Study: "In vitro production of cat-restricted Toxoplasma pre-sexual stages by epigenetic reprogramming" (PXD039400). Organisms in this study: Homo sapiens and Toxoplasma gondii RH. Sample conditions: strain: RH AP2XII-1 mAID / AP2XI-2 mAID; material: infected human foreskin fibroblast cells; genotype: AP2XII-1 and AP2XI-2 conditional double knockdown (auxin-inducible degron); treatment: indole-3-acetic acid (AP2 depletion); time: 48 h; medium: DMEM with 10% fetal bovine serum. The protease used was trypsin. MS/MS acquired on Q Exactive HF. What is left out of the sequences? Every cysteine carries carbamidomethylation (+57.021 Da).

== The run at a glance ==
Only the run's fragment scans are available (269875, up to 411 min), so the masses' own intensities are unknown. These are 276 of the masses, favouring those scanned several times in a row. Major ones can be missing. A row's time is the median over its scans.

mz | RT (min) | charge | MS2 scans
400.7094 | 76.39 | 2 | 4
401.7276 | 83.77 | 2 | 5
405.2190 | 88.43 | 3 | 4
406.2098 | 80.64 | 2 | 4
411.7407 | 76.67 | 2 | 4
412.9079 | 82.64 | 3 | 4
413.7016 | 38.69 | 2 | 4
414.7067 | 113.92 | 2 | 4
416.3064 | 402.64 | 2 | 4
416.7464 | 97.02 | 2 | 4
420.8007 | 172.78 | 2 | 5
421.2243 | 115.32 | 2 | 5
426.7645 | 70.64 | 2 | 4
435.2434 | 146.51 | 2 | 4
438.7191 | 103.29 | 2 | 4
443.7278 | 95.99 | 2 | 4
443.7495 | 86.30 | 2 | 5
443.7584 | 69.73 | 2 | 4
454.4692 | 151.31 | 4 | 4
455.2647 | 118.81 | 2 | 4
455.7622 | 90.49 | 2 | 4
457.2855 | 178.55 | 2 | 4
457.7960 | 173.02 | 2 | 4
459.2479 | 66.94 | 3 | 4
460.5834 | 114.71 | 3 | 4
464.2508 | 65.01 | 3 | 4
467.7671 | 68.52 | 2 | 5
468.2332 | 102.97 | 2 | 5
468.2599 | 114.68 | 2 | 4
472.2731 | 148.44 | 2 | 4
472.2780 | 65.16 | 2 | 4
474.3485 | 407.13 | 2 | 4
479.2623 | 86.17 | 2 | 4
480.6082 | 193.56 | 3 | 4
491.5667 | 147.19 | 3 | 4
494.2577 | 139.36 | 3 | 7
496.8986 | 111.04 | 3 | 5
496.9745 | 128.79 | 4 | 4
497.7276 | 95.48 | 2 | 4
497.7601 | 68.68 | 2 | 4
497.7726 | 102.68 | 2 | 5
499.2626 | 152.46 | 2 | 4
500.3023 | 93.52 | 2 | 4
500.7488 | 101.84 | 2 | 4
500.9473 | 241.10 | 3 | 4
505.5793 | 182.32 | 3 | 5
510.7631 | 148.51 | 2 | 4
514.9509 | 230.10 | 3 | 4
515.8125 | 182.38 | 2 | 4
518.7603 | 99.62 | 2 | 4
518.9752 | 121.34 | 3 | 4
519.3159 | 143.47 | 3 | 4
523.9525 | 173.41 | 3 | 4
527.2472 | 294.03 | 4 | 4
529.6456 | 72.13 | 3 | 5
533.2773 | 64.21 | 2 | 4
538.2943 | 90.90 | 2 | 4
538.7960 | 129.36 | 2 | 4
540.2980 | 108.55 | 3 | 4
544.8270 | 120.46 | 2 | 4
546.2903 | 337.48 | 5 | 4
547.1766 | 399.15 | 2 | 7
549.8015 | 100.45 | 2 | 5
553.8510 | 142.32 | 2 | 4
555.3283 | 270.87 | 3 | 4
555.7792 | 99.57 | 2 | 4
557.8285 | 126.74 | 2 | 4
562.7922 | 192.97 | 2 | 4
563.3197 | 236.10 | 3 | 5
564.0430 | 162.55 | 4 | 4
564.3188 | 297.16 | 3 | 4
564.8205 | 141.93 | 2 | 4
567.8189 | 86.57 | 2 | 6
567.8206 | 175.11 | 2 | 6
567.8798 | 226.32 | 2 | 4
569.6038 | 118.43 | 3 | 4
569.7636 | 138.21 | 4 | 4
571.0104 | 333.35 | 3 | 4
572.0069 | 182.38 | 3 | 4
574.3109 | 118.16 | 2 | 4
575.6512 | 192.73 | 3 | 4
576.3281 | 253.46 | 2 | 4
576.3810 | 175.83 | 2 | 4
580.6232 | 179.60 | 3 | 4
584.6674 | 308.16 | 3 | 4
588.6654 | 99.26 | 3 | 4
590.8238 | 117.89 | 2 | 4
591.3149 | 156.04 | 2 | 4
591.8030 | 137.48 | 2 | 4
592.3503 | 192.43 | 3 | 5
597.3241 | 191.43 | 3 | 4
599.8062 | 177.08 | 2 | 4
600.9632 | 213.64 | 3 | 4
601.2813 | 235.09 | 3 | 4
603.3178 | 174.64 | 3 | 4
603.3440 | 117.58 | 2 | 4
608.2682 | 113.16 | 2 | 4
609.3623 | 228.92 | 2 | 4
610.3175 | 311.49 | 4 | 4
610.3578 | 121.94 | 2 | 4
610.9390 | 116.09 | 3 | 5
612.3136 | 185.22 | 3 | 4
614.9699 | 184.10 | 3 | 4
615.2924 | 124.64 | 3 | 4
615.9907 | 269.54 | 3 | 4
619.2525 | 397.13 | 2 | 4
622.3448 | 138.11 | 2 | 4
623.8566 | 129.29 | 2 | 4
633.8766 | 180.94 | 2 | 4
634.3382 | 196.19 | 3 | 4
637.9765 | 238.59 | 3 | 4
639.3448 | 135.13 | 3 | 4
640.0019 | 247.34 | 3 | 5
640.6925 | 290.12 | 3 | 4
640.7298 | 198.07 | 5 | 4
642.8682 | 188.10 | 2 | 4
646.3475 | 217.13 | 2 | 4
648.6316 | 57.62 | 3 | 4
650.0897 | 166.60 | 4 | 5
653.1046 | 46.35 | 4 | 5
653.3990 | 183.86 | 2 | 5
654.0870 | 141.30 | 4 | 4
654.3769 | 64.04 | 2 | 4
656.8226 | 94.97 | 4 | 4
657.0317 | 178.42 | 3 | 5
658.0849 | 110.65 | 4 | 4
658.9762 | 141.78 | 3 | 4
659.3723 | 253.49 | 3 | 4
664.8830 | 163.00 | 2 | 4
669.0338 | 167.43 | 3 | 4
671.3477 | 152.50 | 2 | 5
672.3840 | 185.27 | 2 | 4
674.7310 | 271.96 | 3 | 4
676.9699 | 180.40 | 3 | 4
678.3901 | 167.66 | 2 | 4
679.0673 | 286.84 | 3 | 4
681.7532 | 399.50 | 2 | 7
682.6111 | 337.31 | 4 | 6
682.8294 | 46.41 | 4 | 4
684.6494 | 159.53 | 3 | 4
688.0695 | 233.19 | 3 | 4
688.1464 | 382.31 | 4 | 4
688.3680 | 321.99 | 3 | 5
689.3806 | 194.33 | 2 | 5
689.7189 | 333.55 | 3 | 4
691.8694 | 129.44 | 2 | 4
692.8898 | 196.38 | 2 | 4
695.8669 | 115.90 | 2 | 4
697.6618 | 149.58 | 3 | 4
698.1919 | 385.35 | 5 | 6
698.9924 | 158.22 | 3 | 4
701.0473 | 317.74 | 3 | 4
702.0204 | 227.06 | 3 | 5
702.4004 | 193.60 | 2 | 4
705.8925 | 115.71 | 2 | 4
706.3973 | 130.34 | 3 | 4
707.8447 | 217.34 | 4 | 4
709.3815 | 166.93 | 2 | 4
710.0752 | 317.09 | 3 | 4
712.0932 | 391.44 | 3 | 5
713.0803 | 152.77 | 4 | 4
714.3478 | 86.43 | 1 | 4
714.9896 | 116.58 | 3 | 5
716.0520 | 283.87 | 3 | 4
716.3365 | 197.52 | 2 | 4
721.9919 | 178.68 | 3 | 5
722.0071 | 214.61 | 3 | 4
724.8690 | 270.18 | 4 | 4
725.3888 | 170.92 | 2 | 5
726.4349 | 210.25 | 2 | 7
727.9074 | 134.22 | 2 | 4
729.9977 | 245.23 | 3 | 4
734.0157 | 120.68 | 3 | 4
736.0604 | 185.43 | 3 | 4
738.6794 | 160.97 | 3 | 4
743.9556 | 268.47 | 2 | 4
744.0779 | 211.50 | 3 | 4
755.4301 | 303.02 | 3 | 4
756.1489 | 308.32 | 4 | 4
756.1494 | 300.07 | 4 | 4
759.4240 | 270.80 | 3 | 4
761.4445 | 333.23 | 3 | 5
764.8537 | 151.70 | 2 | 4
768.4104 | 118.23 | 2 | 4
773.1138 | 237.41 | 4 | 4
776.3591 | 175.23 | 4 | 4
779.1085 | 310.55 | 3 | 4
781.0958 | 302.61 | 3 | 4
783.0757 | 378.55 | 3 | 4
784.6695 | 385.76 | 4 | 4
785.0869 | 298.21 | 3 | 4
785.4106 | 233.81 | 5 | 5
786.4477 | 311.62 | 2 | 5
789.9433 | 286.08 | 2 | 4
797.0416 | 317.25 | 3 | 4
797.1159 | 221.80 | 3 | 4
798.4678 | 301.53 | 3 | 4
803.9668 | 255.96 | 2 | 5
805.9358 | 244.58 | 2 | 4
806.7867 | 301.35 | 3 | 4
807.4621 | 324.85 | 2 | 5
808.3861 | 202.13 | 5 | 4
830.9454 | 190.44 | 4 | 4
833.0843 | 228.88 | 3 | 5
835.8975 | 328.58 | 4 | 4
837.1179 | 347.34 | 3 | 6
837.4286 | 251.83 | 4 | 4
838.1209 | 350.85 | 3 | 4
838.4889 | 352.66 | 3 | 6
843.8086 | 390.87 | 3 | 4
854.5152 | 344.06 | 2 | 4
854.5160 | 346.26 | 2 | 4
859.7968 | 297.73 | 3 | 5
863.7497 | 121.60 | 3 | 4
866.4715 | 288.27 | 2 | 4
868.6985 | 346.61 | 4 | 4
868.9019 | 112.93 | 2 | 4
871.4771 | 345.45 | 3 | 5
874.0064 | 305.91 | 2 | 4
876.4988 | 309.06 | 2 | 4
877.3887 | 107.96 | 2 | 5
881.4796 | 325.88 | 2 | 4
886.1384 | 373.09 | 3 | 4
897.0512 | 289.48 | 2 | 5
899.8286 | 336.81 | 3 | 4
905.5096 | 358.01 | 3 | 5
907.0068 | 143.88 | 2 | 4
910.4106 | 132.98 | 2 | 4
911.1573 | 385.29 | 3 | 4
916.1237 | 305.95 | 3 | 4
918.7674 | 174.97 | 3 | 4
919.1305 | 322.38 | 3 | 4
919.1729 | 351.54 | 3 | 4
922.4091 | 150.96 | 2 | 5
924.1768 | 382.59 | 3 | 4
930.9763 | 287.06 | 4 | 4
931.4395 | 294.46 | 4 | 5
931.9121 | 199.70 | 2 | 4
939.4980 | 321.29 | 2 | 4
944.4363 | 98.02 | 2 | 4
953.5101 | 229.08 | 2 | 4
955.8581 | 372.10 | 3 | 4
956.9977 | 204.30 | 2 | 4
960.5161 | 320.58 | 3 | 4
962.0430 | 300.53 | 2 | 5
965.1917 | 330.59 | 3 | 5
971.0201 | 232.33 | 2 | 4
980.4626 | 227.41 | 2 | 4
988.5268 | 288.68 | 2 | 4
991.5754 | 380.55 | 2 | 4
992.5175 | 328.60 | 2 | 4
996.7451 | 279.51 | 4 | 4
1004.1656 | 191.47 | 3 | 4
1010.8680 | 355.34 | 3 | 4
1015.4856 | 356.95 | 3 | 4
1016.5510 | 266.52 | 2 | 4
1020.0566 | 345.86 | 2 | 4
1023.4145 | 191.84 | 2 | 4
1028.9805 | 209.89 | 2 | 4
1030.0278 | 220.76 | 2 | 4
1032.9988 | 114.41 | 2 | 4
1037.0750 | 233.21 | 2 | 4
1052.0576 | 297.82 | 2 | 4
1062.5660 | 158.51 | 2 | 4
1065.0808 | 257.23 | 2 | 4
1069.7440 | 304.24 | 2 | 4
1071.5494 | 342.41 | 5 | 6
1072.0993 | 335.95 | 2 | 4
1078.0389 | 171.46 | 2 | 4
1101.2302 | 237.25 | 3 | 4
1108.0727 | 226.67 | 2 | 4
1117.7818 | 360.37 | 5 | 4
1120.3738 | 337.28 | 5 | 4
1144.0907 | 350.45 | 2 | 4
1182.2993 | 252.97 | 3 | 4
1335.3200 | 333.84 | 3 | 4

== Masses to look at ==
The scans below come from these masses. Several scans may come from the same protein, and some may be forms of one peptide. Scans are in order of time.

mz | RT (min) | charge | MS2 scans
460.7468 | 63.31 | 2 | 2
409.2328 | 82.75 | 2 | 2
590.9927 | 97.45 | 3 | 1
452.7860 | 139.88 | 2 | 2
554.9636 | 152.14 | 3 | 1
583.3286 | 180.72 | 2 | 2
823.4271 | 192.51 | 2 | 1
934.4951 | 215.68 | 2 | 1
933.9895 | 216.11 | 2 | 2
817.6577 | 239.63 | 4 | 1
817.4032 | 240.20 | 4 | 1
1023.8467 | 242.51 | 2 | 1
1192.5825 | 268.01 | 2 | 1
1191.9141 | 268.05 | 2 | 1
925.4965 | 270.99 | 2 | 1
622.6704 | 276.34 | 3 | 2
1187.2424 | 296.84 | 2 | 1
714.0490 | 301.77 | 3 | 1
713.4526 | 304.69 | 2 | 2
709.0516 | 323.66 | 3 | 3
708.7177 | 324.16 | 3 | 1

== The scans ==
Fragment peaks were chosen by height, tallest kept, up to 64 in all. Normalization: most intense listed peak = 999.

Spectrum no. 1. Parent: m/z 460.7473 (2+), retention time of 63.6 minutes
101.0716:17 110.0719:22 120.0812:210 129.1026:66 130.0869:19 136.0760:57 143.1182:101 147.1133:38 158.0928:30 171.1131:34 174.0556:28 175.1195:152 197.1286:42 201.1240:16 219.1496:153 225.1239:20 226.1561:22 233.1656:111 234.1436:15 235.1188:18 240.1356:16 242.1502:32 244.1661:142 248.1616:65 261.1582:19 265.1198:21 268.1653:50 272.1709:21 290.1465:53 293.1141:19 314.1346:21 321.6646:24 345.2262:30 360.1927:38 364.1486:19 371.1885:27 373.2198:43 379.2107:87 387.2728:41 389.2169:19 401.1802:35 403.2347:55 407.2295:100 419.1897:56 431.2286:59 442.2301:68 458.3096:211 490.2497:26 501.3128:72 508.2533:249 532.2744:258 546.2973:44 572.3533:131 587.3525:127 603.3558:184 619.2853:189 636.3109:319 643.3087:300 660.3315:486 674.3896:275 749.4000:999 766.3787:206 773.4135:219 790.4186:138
Possible sequences: {"FLQIEDR": 0.99}
Ion assignments: 175.1195 (y1), 290.1465 (y2), 419.1897 (y3), 532.2744 (y4), 660.3315 (y5), 773.4135 (y6), 261.1582 (b2), 389.2169 (b3), 158.0928 (y1-NH3), 401.1802 (y3-H2O), 643.3087 (y5-NH3), 321.6646 (y5-H2O(2+)), 233.1656 (a2), 101.0716 (Q immonium), 120.0812 (F immonium)

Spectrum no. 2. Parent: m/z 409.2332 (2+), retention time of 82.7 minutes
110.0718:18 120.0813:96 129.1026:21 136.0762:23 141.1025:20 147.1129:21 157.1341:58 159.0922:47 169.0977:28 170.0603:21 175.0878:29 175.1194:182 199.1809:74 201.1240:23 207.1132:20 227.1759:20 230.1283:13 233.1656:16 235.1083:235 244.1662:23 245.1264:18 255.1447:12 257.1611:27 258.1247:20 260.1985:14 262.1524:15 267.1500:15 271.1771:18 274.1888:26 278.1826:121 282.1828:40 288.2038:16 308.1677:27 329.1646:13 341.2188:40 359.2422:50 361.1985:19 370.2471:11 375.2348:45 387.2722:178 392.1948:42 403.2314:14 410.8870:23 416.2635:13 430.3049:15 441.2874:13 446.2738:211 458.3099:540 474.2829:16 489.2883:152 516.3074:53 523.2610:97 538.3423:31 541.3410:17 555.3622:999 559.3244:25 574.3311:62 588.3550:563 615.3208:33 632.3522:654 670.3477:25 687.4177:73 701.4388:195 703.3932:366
Possible sequences: {"DFPAIVR": 0.99}
Ion assignments: 175.1194 (y1), 274.1888 (y2), 387.2722 (y3), 458.3099 (y4), 555.3622 (y5), 278.1826 (y5(2+)), 257.1611 (y2-NH3), 370.2471 (y3-NH3), 441.2874 (y4-NH3), 235.1083 (a2), 141.1025 (internal PA-CO), 169.0977 (internal PA), 282.1828 (internal PAI), 120.0813 (F immonium)

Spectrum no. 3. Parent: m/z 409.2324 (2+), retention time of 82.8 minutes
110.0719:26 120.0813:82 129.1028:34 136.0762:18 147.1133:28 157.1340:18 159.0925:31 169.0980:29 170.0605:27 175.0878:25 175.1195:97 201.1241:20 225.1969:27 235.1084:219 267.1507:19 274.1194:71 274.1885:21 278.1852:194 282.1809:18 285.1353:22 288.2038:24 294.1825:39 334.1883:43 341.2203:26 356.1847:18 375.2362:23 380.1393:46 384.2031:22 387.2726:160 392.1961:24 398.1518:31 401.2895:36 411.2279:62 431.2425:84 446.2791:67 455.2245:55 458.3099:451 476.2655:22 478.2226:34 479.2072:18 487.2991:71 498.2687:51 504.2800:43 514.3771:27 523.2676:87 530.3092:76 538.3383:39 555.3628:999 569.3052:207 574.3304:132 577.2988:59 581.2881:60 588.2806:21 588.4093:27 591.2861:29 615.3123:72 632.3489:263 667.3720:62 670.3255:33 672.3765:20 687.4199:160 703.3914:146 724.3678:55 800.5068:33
Same precursor as scan 2 and at about the same time. Recurring here: that scan's y1, y2, y3, y4, y5 and y5(2+).
Possible sequences: {"DFPAIVR": 0.99}
Ion assignments: 175.1195 (y1), 274.1885 (y2), 387.2726 (y3), 458.3099 (y4), 555.3628 (y5), 278.1852 (y5(2+)), 538.3383 (y5-NH3), 235.1084 (a2), 169.0980 (internal PA), 282.1809 (internal PAI), 120.0813 (F immonium)

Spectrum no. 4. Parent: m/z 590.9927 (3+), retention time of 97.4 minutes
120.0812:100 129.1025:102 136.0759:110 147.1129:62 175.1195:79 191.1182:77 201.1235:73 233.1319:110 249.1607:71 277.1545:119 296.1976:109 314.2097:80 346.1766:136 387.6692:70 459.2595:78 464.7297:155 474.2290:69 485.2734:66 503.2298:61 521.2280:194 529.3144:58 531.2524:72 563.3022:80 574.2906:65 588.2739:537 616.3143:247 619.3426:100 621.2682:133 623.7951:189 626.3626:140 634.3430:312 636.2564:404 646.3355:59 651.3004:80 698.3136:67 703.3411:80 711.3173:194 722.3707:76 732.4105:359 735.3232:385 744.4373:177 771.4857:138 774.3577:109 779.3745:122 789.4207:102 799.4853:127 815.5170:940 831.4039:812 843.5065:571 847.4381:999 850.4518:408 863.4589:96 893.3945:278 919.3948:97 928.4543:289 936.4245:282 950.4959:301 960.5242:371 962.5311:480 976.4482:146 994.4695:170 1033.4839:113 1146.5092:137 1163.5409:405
Possible sequences: {"LLYRPTVPPLCQDAK": 0.90}
Ion assignments: 147.1129 (y1), 621.2682 (y5), 831.4039 (y7), 928.4543 (y8), 464.7297 (y8(2+)), 744.4373 (b6), 843.5065 (b7), 129.1025 (y1-H2O), 201.1235 (y2-NH3), 529.3144 (b4-NH3), 626.3626 (b5-NH3), 815.5170 (a7), 136.0759 (Y immonium)
Probable co-eluting peptide: KGADIMYTGTVDCWR, charge 3, m/z 591.61; its peaks: 175.1195 (y1), 485.2734 (b5), 521.2280 (y3), 616.3143 (b6), 636.2564 (y4), 735.3232 (y5), 779.3745 (b7), 893.3945 (y7)

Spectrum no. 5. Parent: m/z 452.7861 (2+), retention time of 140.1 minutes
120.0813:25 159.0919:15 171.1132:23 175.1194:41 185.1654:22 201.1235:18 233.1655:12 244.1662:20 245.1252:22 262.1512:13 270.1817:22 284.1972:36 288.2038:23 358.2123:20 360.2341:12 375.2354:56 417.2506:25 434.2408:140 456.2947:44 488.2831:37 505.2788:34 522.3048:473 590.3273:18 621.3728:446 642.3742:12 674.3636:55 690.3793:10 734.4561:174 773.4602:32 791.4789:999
Possible sequences: {"IGLVFISR": 0.99}
Ion assignments: 175.1194 (y1), 262.1512 (y2), 375.2354 (y3), 522.3048 (y4), 621.3728 (y5), 734.4561 (y6), 791.4789 (y7), 171.1132 (b2), 284.1972 (b3), 245.1252 (y2-NH3), 358.2123 (y3-NH3), 505.2788 (y4-NH3), 201.1235 (internal IS), 270.1817 (internal GLV), 417.2506 (internal GLVF), 120.0813 (F immonium)

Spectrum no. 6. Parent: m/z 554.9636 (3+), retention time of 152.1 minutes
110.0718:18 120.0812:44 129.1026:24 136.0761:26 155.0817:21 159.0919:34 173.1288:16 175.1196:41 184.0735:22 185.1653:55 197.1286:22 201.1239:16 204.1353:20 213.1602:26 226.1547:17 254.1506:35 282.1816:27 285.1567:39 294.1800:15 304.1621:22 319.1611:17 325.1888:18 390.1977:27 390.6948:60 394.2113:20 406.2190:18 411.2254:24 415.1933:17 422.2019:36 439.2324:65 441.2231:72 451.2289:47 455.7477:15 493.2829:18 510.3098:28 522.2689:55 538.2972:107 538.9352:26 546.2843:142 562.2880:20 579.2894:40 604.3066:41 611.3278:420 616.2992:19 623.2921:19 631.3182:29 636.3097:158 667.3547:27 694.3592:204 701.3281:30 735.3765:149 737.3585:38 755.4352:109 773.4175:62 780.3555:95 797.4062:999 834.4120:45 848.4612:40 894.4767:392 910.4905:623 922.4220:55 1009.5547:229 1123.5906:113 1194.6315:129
Possible sequences: {"QSPGVANVLWGLHER": 0.99}
Ion assignments: 175.1196 (y1), 304.1621 (y2), 441.2231 (y3), 611.3278 (y5), 797.4062 (y6), 910.4905 (y7), 455.7477 (y7(2+)), 1009.5547 (y8), 1123.5906 (y9), 1194.6315 (y10), 390.1977 (y6-H2O(2+)), 390.6948 (y6-NH3(2+)), 667.3547 (y12-NH3(2+)), 451.2289 (b5-H2O), 522.2689 (b6-H2O), 636.3097 (b7-H2O), 735.3765 (b8-H2O), 848.4612 (b9-H2O), 285.1567 (a3), 155.0817 (internal PG), 185.1653 (internal VL-CO), 213.1602 (internal VL), 254.1506 (internal PGV), 325.1888 (internal PGVA), 439.2324 (internal PGVAN), 538.2972 (internal PGVANV), 110.0718 (H immonium), 159.0919 (W immonium)

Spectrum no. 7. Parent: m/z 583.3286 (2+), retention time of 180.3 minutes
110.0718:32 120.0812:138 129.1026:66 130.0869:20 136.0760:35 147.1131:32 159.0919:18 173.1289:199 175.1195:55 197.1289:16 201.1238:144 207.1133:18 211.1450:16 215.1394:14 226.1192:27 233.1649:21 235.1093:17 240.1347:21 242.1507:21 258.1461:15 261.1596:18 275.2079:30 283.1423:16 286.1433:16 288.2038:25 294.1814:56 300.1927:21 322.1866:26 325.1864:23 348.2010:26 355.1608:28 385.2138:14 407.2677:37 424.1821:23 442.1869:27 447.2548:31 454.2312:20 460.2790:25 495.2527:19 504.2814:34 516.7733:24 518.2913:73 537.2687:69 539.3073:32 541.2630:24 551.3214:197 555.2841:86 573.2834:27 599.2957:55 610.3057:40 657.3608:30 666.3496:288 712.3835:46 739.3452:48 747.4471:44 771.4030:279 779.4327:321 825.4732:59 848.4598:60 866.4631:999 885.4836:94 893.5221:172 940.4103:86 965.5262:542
Possible sequences: {"SLVSLDGSLFK": 0.99}
Ion assignments: 147.1131 (y1), 294.1814 (y2), 407.2677 (y3), 551.3214 (y5), 666.3496 (y6), 779.4327 (y7), 866.4631 (y8), 965.5262 (y9), 201.1238 (b2), 300.1927 (b3), 129.1026 (y1-H2O), 130.0869 (y1-NH3), 848.4598 (y8-H2O), 173.1289 (a2), 233.1649 (internal LF-CO), 240.1347 (internal GSL-H2O), 258.1461 (internal GSL), 261.1596 (internal LF), 120.0812 (F immonium)

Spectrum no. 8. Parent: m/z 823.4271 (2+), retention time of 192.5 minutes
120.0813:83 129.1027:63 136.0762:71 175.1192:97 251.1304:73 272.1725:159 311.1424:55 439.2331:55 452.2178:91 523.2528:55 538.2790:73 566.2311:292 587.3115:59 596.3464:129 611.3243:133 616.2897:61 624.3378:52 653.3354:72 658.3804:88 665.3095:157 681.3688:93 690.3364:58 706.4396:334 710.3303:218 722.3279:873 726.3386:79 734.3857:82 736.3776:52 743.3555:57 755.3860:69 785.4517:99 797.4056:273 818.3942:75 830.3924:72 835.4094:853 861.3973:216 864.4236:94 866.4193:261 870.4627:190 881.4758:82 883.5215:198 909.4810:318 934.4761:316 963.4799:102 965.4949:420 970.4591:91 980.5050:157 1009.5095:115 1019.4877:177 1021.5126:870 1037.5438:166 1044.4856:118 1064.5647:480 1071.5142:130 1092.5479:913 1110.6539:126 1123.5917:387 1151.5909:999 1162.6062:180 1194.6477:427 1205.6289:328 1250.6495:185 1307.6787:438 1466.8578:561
Against scan 6, this peptide measures about 17.03 Da lighter. Recurring here: that scan's y1, y5, y6, y9 and y10.
Possible sequences: {"(-17.03)-QSPGVANVLWGLHER": 0.99}
Ion assignments: 175.1192 (y1), 611.3243 (y5), 797.4056 (y6), 1123.5917 (y9), 1194.6477 (y10), 452.2178 (b5), 523.2528 (b6), 1092.5479 (b11), 1205.6289 (b12), 736.3776 (b14(2+))

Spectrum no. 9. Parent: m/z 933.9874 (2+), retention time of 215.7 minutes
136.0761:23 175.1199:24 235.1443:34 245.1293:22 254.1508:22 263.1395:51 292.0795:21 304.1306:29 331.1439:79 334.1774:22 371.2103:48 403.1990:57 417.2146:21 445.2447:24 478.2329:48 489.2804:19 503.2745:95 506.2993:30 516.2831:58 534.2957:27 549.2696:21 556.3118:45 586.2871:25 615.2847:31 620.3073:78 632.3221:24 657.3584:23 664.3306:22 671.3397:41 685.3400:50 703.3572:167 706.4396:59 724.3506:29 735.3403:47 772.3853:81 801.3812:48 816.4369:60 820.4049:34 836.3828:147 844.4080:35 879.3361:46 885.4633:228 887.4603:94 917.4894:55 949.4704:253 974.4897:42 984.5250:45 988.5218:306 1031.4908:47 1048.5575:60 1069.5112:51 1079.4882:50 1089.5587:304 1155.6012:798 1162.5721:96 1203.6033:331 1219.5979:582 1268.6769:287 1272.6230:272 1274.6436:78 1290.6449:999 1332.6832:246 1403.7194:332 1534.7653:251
Possible sequences: {"VYASLIGNVLTDAASM(+15.99)PK as its M+1 isotope": 0.98}
Ion assignments: 478.2329 (y4), 549.2696 (y5), 620.3073 (y6), 735.3403 (y7), 836.3828 (y8), 949.4704 (y9), 1162.5721 (y11), 1219.5979 (y12), 1332.6832 (y13), 263.1395 (b2), 334.1774 (b3), 534.2957 (b5), 556.3118 (y6-CH4SO), 671.3397 (y7-CH4SO), 772.3853 (y8-CH4SO), 885.4633 (y9-CH4SO), 1155.6012 (y12-CH4SO), 1268.6769 (y13-CH4SO), 245.1293 (b2-H2O), 403.1990 (b4-H2O), 516.2831 (b5-H2O), 235.1443 (a2), 506.2993 (a5), 136.0761 (Y immonium)

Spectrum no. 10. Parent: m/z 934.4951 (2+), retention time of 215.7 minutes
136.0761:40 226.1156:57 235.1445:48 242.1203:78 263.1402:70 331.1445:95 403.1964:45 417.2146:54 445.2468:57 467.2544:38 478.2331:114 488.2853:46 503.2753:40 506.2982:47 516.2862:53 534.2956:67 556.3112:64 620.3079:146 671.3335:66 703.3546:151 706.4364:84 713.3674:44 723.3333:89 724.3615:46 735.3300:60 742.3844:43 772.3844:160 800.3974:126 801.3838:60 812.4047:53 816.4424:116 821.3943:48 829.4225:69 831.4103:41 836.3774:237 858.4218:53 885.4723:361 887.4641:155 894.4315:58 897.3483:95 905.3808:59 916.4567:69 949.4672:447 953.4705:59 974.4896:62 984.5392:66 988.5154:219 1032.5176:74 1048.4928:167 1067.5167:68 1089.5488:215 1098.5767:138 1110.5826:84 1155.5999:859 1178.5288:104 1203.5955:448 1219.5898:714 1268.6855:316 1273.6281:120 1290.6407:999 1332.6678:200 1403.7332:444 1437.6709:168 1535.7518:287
Possible sequences: {"VYASLIGNVLTDAASM(+15.99)PK as its M+2 isotope": 0.90}
Ion assignments: 478.2331 (y4), 620.3079 (y6), 735.3300 (y7), 836.3774 (y8), 949.4672 (y9), 1219.5898 (y12), 1332.6678 (y13), 263.1402 (b2), 534.2956 (b5), 556.3112 (y6-CH4SO), 671.3335 (y7-CH4SO), 772.3844 (y8-CH4SO), 885.4723 (y9-CH4SO), 984.5392 (y10-CH4SO), 1098.5767 (y11-CH4SO), 1155.5999 (y12-CH4SO), 1268.6855 (y13-CH4SO), 403.1964 (b4-H2O), 516.2862 (b5-H2O), 235.1445 (a2), 506.2982 (a5), 136.0761 (Y immonium)

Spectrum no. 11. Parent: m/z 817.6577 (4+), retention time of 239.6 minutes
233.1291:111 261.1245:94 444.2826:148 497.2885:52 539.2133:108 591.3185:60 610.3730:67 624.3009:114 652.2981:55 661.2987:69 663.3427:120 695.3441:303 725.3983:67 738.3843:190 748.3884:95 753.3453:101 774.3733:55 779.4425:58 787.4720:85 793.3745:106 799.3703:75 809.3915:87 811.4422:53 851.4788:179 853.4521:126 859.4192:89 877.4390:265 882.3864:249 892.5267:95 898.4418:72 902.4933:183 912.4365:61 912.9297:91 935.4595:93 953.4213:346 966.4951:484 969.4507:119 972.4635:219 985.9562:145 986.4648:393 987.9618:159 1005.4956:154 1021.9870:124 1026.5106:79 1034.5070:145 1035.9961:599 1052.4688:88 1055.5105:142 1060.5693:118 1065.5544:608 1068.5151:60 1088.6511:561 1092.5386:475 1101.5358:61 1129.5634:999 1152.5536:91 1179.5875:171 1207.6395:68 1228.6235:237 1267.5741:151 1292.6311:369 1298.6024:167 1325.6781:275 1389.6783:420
Possible sequences: {"QPSHEVLECALQTHPNFVIIAEEYGAADK as its M+1 isotope": 0.50, "QPSHEVLECALQTHPN(+0.98)FVIIAEEYGAADK": 0.10}
The extra dalton could be deamidation or an isotope peak.
Ion assignments for the leading candidate: 624.3009 (y6), 753.3453 (y7), 882.3864 (y8), 953.4213 (y9), 1179.5875 (y11), 661.2987 (b6-NH3), 774.3733 (b7-NH3), 912.4365 (b16-H2O(2+)), 912.9297 (b16-NH3(2+)), 985.9562 (b17-H2O(2+)), 986.4648 (b17-NH3(2+)), 1035.9961 (b18-NH3(2+)), 1092.5386 (b19-NH3(2+))

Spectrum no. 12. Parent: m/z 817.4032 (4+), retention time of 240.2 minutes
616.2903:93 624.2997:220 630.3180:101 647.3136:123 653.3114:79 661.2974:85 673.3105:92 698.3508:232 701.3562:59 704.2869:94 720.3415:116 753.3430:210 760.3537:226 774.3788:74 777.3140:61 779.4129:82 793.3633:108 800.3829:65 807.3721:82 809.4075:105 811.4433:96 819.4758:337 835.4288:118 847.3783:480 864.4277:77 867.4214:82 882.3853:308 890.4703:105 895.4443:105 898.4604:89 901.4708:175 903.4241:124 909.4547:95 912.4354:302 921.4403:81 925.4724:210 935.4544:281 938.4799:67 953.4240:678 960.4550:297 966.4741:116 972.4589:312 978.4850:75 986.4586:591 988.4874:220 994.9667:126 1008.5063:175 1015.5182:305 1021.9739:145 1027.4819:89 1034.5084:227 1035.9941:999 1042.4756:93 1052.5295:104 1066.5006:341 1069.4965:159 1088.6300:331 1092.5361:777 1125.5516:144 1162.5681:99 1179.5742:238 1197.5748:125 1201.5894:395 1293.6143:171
Possible sequences: {"QPSHEVLECALQTHPNFVIIAEEYGAADK": 0.90}
Ion assignments: 624.2997 (y6), 753.3430 (y7), 882.3853 (y8), 953.4240 (y9), 1066.5006 (y10), 1179.5742 (y11), 864.4277 (b15(2+)), 921.4403 (b16(2+)), 994.9667 (b17(2+)), 1162.5681 (y11-NH3), 661.2974 (b6-NH3), 774.3788 (b7-NH3), 903.4241 (b8-NH3), 807.3721 (b14-NH3(2+)), 912.4354 (b16-H2O(2+)), 986.4586 (b17-NH3(2+)), 1035.9941 (b18-NH3(2+)), 1092.5361 (b19-NH3(2+))

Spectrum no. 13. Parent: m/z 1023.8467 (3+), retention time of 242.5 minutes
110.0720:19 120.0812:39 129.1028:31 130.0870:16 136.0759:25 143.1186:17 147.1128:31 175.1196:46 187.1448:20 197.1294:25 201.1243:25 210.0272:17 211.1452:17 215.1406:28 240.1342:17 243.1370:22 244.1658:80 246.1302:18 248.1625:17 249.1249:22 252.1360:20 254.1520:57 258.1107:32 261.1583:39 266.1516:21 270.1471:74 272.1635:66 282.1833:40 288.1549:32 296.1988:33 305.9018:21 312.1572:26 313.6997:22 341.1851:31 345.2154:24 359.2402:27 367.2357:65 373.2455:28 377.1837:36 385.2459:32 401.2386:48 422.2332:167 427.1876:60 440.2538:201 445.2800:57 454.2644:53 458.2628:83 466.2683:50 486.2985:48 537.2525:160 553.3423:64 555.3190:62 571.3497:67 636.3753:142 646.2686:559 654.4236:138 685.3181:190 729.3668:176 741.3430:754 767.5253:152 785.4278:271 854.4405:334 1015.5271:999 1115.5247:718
Possible sequences: {"TSVIGIPATGSNNLSGELIETCIGFDSSTK as its M+1 isotope": 0.85}
Ion assignments: 147.1128 (y1), 248.1625 (y2), 537.2525 (y5), 741.3430 (y7), 854.4405 (y8), 1115.5247 (y10), 288.1549 (b3), 401.2386 (b4), 458.2628 (b5), 571.3497 (b6), 129.1028 (y1-H2O), 130.0870 (y1-NH3), 270.1471 (b3-H2O), 440.2538 (b5-H2O), 553.3423 (b6-H2O), 373.2455 (a4), 282.1833 (internal IPA), 120.0812 (F immonium)

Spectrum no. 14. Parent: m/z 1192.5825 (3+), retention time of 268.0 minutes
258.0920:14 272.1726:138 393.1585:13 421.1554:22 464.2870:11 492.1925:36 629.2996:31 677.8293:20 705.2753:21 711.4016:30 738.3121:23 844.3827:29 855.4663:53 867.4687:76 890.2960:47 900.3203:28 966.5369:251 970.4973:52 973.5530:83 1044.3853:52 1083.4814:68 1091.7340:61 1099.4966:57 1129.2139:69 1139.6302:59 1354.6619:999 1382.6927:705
Possible sequences: {"VPGPIQFAGVTADEPCYAVM(+15.99)VPSAEDLLAGNDPR as its M+3 isotope": 0.90}
Ion assignments: 272.1726 (y2), 629.2996 (y6), 855.4663 (y8), 970.4973 (y9), 1354.6619 (y13), 677.8293 (y13(2+)), 464.2870 (b5), 867.4687 (b9), 966.5369 (b10), 1382.6927 (b14), 258.0920 (internal PC), 421.1554 (internal PCY), 492.1925 (internal PCYA)

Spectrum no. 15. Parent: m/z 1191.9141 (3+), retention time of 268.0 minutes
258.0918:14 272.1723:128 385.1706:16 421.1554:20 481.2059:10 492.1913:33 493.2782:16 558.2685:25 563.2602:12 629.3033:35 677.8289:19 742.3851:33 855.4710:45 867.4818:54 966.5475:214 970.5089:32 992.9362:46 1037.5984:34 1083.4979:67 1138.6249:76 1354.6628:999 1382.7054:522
Possible sequences: {"VPGPIQFAGVTADEPCYAVM(+15.99)VPSAEDLLAGNDPR as its M+1 isotope": 0.90}
Ion assignments: 272.1723 (y2), 558.2685 (y5), 629.3033 (y6), 742.3851 (y7), 855.4710 (y8), 970.5089 (y9), 1354.6628 (y13), 677.8289 (y13(2+)), 867.4818 (b9), 966.5475 (b10), 1138.6249 (b12), 1382.7054 (b14), 258.0918 (internal PC), 385.1706 (internal PSAE), 421.1554 (internal PCY), 492.1913 (internal PCYA), 493.2782 (internal PGPIQ)

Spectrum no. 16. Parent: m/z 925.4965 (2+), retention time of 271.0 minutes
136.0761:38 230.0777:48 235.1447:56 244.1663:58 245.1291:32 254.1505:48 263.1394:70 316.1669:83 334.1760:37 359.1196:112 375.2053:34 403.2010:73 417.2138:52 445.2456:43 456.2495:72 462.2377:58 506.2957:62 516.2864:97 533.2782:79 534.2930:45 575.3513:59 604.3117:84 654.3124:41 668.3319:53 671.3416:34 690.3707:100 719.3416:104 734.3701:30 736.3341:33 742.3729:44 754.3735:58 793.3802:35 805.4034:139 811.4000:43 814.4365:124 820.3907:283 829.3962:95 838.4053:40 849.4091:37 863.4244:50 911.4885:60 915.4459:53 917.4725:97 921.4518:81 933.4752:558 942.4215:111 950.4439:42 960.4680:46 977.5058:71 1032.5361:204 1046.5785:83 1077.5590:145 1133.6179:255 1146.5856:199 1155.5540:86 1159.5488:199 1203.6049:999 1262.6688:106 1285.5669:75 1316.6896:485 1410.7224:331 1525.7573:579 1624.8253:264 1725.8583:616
Possible sequences: {"VYASLIGNVLTDAASMPK": 0.99}
Ion assignments: 244.1663 (y2), 375.2053 (y3), 462.2377 (y4), 533.2782 (y5), 604.3117 (y6), 719.3416 (y7), 820.3907 (y8), 933.4752 (y9), 1032.5361 (y10), 1146.5856 (y11), 1203.6049 (y12), 1316.6896 (y13), 263.1394 (b2), 334.1760 (b3), 534.2930 (b5), 245.1291 (b2-H2O), 316.1669 (b3-H2O), 403.2010 (b4-H2O), 516.2864 (b5-H2O), 235.1447 (a2), 506.2957 (a5), 136.0761 (Y immonium)

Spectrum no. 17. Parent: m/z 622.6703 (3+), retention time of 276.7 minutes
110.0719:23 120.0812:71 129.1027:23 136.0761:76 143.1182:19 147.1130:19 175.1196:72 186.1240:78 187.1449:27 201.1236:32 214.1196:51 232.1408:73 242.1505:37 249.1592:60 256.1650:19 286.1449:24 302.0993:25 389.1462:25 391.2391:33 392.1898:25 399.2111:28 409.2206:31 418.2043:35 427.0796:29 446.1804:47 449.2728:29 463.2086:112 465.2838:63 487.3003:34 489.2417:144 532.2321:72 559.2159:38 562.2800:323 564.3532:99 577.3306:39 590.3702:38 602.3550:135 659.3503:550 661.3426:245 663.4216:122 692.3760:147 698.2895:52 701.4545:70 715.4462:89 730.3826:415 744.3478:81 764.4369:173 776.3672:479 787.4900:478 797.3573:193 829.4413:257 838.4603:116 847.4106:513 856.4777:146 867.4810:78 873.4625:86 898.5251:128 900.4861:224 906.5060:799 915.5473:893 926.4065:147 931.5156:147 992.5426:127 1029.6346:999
Possible sequences: {"TLLHVVQDIADVVCQR": 0.99}
Ion assignments: 175.1196 (y1), 463.2086 (y3), 562.2800 (y4), 661.3426 (y5), 776.3672 (y6), 847.4106 (y7), 465.2838 (b4), 564.3532 (b5), 663.4216 (b6), 906.5060 (b8), 446.1804 (y3-NH3), 187.1449 (a2), 110.0719 (H immonium)

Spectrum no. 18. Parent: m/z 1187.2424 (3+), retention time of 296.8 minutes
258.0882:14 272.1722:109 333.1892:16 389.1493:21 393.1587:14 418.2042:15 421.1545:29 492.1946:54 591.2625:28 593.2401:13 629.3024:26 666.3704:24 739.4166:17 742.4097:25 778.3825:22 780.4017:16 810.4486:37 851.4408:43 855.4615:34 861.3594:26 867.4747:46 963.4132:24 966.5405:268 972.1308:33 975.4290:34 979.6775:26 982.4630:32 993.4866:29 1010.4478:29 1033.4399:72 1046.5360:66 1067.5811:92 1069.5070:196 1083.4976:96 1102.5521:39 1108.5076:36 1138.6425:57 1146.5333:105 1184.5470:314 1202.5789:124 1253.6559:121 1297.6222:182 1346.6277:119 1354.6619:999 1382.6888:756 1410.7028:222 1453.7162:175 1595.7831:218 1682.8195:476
Possible sequences: {"VPGPIQFAGVTADEPCYAVMVPSAEDLLAGNDPR as its M+3 isotope": 0.90}
Ion assignments: 272.1722 (y2), 629.3024 (y6), 855.4615 (y8), 1354.6619 (y13), 1453.7162 (y14), 739.4166 (b7), 810.4486 (b8), 867.4747 (b9), 966.5405 (b10), 1067.5811 (b11), 1138.6425 (b12), 1253.6559 (b13), 1382.6888 (b14), 333.1892 (b4-H2O), 421.1545 (internal PCY), 492.1946 (internal PCYA), 591.2625 (internal PCYAV)

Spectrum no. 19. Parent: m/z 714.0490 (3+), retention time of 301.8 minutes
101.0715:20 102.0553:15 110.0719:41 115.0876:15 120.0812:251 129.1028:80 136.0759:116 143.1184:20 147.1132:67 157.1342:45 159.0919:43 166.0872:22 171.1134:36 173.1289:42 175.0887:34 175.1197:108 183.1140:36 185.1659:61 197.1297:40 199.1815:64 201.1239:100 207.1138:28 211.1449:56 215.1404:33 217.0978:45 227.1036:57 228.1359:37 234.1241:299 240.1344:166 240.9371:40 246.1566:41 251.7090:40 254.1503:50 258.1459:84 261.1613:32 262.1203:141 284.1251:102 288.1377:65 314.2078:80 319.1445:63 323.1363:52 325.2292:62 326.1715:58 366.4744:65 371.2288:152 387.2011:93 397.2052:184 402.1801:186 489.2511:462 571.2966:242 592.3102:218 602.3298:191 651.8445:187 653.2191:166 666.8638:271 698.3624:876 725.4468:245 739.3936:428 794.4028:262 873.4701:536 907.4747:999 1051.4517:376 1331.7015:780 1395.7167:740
Possible sequences: {"NFGTVLIPDALLM(+15.99)HLPNMK": 0.90}
Ion assignments: 147.1132 (y1), 489.2511 (y4), 602.3298 (y5), 739.3936 (y6), 1395.7167 (y12), 698.3624 (y12(2+)), 262.1203 (b2), 319.1445 (b3), 129.1028 (y1-H2O), 402.1801 (b4-H2O), 234.1241 (a2), 240.1344 (internal GTV-H2O), 258.1459 (internal GTV), 284.1251 (internal PDA), 314.2078 (internal TVL), 326.1715 (internal IPD), 371.2288 (internal GTVL), 110.0719 (H immonium), 120.0812 (F immonium)

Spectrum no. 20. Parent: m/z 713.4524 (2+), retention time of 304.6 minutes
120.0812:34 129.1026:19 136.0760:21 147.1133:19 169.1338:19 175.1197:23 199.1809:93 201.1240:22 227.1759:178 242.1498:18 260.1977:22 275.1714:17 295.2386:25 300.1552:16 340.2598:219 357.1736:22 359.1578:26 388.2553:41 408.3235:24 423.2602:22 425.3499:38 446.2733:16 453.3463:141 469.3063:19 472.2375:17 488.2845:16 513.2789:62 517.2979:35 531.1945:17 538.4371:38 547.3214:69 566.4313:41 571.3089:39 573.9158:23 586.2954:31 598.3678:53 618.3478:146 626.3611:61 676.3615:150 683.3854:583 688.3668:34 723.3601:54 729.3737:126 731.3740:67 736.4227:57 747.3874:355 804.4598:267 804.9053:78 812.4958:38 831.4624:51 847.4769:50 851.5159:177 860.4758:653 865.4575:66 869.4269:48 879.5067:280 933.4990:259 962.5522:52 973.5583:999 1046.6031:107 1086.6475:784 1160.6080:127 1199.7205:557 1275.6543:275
Possible sequences: {"LLILLLETELQK": 0.99}
Ion assignments: 147.1133 (y1), 275.1714 (y2), 388.2553 (y3), 517.2979 (y4), 618.3478 (y5), 747.3874 (y6), 860.4758 (y7), 973.5583 (y8), 1086.6475 (y9), 1199.7205 (y10), 227.1759 (b2), 340.2598 (b3), 453.3463 (b4), 566.4313 (b5), 129.1026 (y1-H2O), 729.3737 (y6-H2O), 199.1809 (a2), 425.3499 (a4), 538.4371 (a5), 242.1498 (internal LQ), 469.3063 (internal LLLE), 472.2375 (internal TELQ)
Probable co-eluting peptide: VREQLGPVTQEFWDNLEKETASLR, charge 4, m/z 712.12; its peaks: 175.1197 (y1), 446.2733 (y4), 513.2789 (b4), 547.3214 (y5), 626.3611 (b5), 676.3615 (y6), 683.3854 (b6), 804.4598 (y7), 879.5067 (b8), 933.4990 (y8), 1275.6543 (y11)

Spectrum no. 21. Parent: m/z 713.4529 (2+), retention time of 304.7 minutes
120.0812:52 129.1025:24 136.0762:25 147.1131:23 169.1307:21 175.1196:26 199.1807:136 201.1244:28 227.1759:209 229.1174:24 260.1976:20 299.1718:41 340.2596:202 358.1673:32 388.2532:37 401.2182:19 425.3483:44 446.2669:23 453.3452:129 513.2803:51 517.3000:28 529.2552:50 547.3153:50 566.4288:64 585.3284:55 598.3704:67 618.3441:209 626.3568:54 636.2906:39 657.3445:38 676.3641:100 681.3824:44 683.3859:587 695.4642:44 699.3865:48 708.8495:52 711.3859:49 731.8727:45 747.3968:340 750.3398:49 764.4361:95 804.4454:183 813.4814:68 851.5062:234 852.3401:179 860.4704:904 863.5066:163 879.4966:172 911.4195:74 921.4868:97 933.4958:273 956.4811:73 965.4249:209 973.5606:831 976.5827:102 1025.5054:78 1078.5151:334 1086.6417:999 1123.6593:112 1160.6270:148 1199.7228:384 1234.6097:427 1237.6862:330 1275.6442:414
The same precursor as scan 20 and at about the same time. Recurring here: scan 20's y3, y4, y5, y6, y7, y8, y9 and y10.
Possible sequences: {"LLILLLETELQK": 0.98}
Ion assignments: 147.1131 (y1), 388.2532 (y3), 517.3000 (y4), 618.3441 (y5), 747.3968 (y6), 860.4704 (y7), 973.5606 (y8), 1086.6417 (y9), 1199.7228 (y10), 227.1759 (b2), 340.2596 (b3), 453.3452 (b4), 566.4288 (b5), 129.1025 (y1-H2O), 199.1807 (a2), 425.3483 (a4)
Probable co-eluting peptide: VREQLGPVTQEFWDNLEKETASLR, charge 4, m/z 712.12; its peaks: 175.1196 (y1), 513.2803 (b4), 676.3641 (y6), 683.3859 (b6), 933.4958 (y8), 1160.6270 (y10)

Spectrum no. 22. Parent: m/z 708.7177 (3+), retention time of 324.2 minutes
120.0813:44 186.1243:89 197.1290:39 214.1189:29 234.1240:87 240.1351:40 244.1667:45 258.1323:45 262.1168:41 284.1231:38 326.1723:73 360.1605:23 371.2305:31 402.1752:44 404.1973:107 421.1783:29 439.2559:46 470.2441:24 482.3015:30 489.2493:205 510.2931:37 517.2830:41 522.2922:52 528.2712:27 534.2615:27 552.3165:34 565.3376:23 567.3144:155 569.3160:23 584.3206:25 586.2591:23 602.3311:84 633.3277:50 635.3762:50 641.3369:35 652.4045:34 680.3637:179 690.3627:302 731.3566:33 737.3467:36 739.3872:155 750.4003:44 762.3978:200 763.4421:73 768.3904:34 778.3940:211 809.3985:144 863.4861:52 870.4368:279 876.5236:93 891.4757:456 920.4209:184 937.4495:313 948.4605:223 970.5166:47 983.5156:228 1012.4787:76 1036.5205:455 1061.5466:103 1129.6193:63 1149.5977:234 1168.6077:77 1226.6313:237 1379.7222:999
Against scan 19, the neutral mass is about 15.99 Da lighter. Recurring here: scan 19's b2, y4, y5 and y6. Moved by the same mass, divided by the ion's charge: scan 19's y12 to 1379.7222, y12(2+) to 690.3627.
Possible sequences: {"NFGTVLIPDALLMHLPNMK": 0.90}
Ion assignments: 489.2493 (y4), 602.3311 (y5), 739.3872 (y6), 870.4368 (y7), 983.5156 (y8), 584.3206 (y10(2+)), 1379.7222 (y12), 690.3627 (y12(2+)), 262.1168 (b2), 633.3277 (y11-NH3(2+)), 402.1752 (b4-H2O), 234.1240 (a2), 284.1231 (internal PDA), 326.1723 (internal IPD), 371.2305 (internal GTVL), 439.2559 (internal LIPD), 510.2931 (internal PDALL), 641.3369 (internal PDALLM), 120.0813 (F immonium)
Probable co-eluting peptide: NVPVPVELQIVQEYLCPK, charge 3, m/z 709.05; its peaks: 214.1189 (b2), 244.1667 (y2), 404.1973 (y3), 517.2830 (y4), 937.4495 (y7), 1149.5977 (y9)

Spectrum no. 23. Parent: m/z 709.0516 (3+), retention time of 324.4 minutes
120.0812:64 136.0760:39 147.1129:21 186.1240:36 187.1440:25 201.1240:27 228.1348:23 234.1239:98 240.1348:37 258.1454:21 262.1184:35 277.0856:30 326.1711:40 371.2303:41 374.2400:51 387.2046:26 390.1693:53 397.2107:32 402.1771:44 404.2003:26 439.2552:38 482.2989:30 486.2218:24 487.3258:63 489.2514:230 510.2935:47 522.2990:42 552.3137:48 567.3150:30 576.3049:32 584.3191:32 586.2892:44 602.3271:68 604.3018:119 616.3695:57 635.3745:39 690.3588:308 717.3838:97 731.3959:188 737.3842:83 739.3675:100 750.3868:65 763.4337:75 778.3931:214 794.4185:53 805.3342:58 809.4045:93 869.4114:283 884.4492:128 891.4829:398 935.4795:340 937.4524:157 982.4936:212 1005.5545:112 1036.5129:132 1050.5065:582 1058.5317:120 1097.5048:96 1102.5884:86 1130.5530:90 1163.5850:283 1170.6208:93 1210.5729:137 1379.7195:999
Possible sequences: {"NFGTVLIPDALLMHLPNMK as its M+1 isotope": 0.80}
Ion assignments: 147.1129 (y1), 489.2514 (y4), 602.3271 (y5), 584.3191 (y10(2+)), 1379.7195 (y12), 690.3588 (y12(2+)), 1005.5545 (y18(2+)), 262.1184 (b2), 402.1771 (b4-H2O), 234.1239 (a2), 240.1348 (internal GTV-H2O), 258.1454 (internal GTV), 326.1711 (internal IPD), 371.2303 (internal GTVL), 397.2107 (internal IPDA), 439.2552 (internal LIPD), 510.2935 (internal PDALL), 120.0812 (F immonium)

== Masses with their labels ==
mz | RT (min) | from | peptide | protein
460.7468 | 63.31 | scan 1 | FLQIEDR | Probable ATP-dependent 6-phosphofructokinase (B6KFH7)
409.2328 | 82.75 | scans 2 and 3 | DFPAIVR | Probable ATP-dependent 6-phosphofructokinase (B6KFH7)
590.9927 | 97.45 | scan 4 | LLYRPTVPPLCQDAK | Probable ATP-dependent 6-phosphofructokinase (B6KFH7)
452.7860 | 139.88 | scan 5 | IGLVFISR | Probable ATP-dependent 6-phosphofructokinase (B6KFH7)
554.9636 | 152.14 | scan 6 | QSPGVANVLWGLHER | Probable ATP-dependent 6-phosphofructokinase (B6KFH7)
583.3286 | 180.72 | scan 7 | SLVSLDGSLFK | Probable ATP-dependent 6-phosphofructokinase (B6KFH7)
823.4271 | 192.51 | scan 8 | (-17.03)-QSPGVANVLWGLHER | Probable ATP-dependent 6-phosphofructokinase (B6KFH7)
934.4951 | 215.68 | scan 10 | VYASLIGNVLTDAASM(+15.99)PK as its M+2 isotope | Probable ATP-dependent 6-phosphofructokinase (B6KFH7)
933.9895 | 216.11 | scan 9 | VYASLIGNVLTDAASM(+15.99)PK as its M+1 isotope | Probable ATP-dependent 6-phosphofructokinase (B6KFH7)
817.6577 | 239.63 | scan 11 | QPSHEVLECALQTHPNFVIIAEEYGAADK as its M+1 isotope (only a guess) | Probable ATP-dependent 6-phosphofructokinase (B6KFH7), if the peptide is right
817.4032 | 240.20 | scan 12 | QPSHEVLECALQTHPNFVIIAEEYGAADK | Probable ATP-dependent 6-phosphofructokinase (B6KFH7)
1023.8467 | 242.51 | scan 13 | TSVIGIPATGSNNLSGELIETCIGFDSSTK as its M+1 isotope | Probable ATP-dependent 6-phosphofructokinase (B6KFH7)
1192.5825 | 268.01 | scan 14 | VPGPIQFAGVTADEPCYAVM(+15.99)VPSAEDLLAGNDPR as its M+3 isotope | Probable ATP-dependent 6-phosphofructokinase (B6KFH7)
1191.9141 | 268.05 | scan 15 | VPGPIQFAGVTADEPCYAVM(+15.99)VPSAEDLLAGNDPR as its M+1 isotope | Probable ATP-dependent 6-phosphofructokinase (B6KFH7)
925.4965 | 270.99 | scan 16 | VYASLIGNVLTDAASMPK | Probable ATP-dependent 6-phosphofructokinase (B6KFH7)
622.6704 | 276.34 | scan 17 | TLLHVVQDIADVVCQR | Probable ATP-dependent 6-phosphofructokinase (B6KFH7)
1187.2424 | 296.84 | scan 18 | VPGPIQFAGVTADEPCYAVMVPSAEDLLAGNDPR as its M+3 isotope | Probable ATP-dependent 6-phosphofructokinase (B6KFH7)
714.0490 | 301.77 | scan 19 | NFGTVLIPDALLM(+15.99)HLPNMK | Probable ATP-dependent 6-phosphofructokinase (B6KFH7)
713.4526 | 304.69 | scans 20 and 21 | LLILLLETELQK | Probable ATP-dependent 6-phosphofructokinase (B6KFH7)
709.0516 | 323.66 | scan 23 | NFGTVLIPDALLMHLPNMK as its M+1 isotope (uncertain) | Probable ATP-dependent 6-phosphofructokinase (B6KFH7), if the peptide is right
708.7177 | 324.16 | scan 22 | NFGTVLIPDALLMHLPNMK | Probable ATP-dependent 6-phosphofructokinase (B6KFH7)

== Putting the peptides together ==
- Scans 1, 2, 3, 4, 5, 6, 7, 8, 9, 10, 12, 13, 14, 15, 16, 17, 18, 19, 20, 21 and 22: 13 peptides of Probable ATP-dependent 6-phosphofructokinase (BN1205_090400, B6KFH7, Toxoplasma gondii). These scans cover residues 536-547, 632-649, 666-699, 724-738, 791-813, 835-841, 910-957, 968-1012 and 1018-1036 of its 1399 residues. Scans 11 and 23 may belong here too.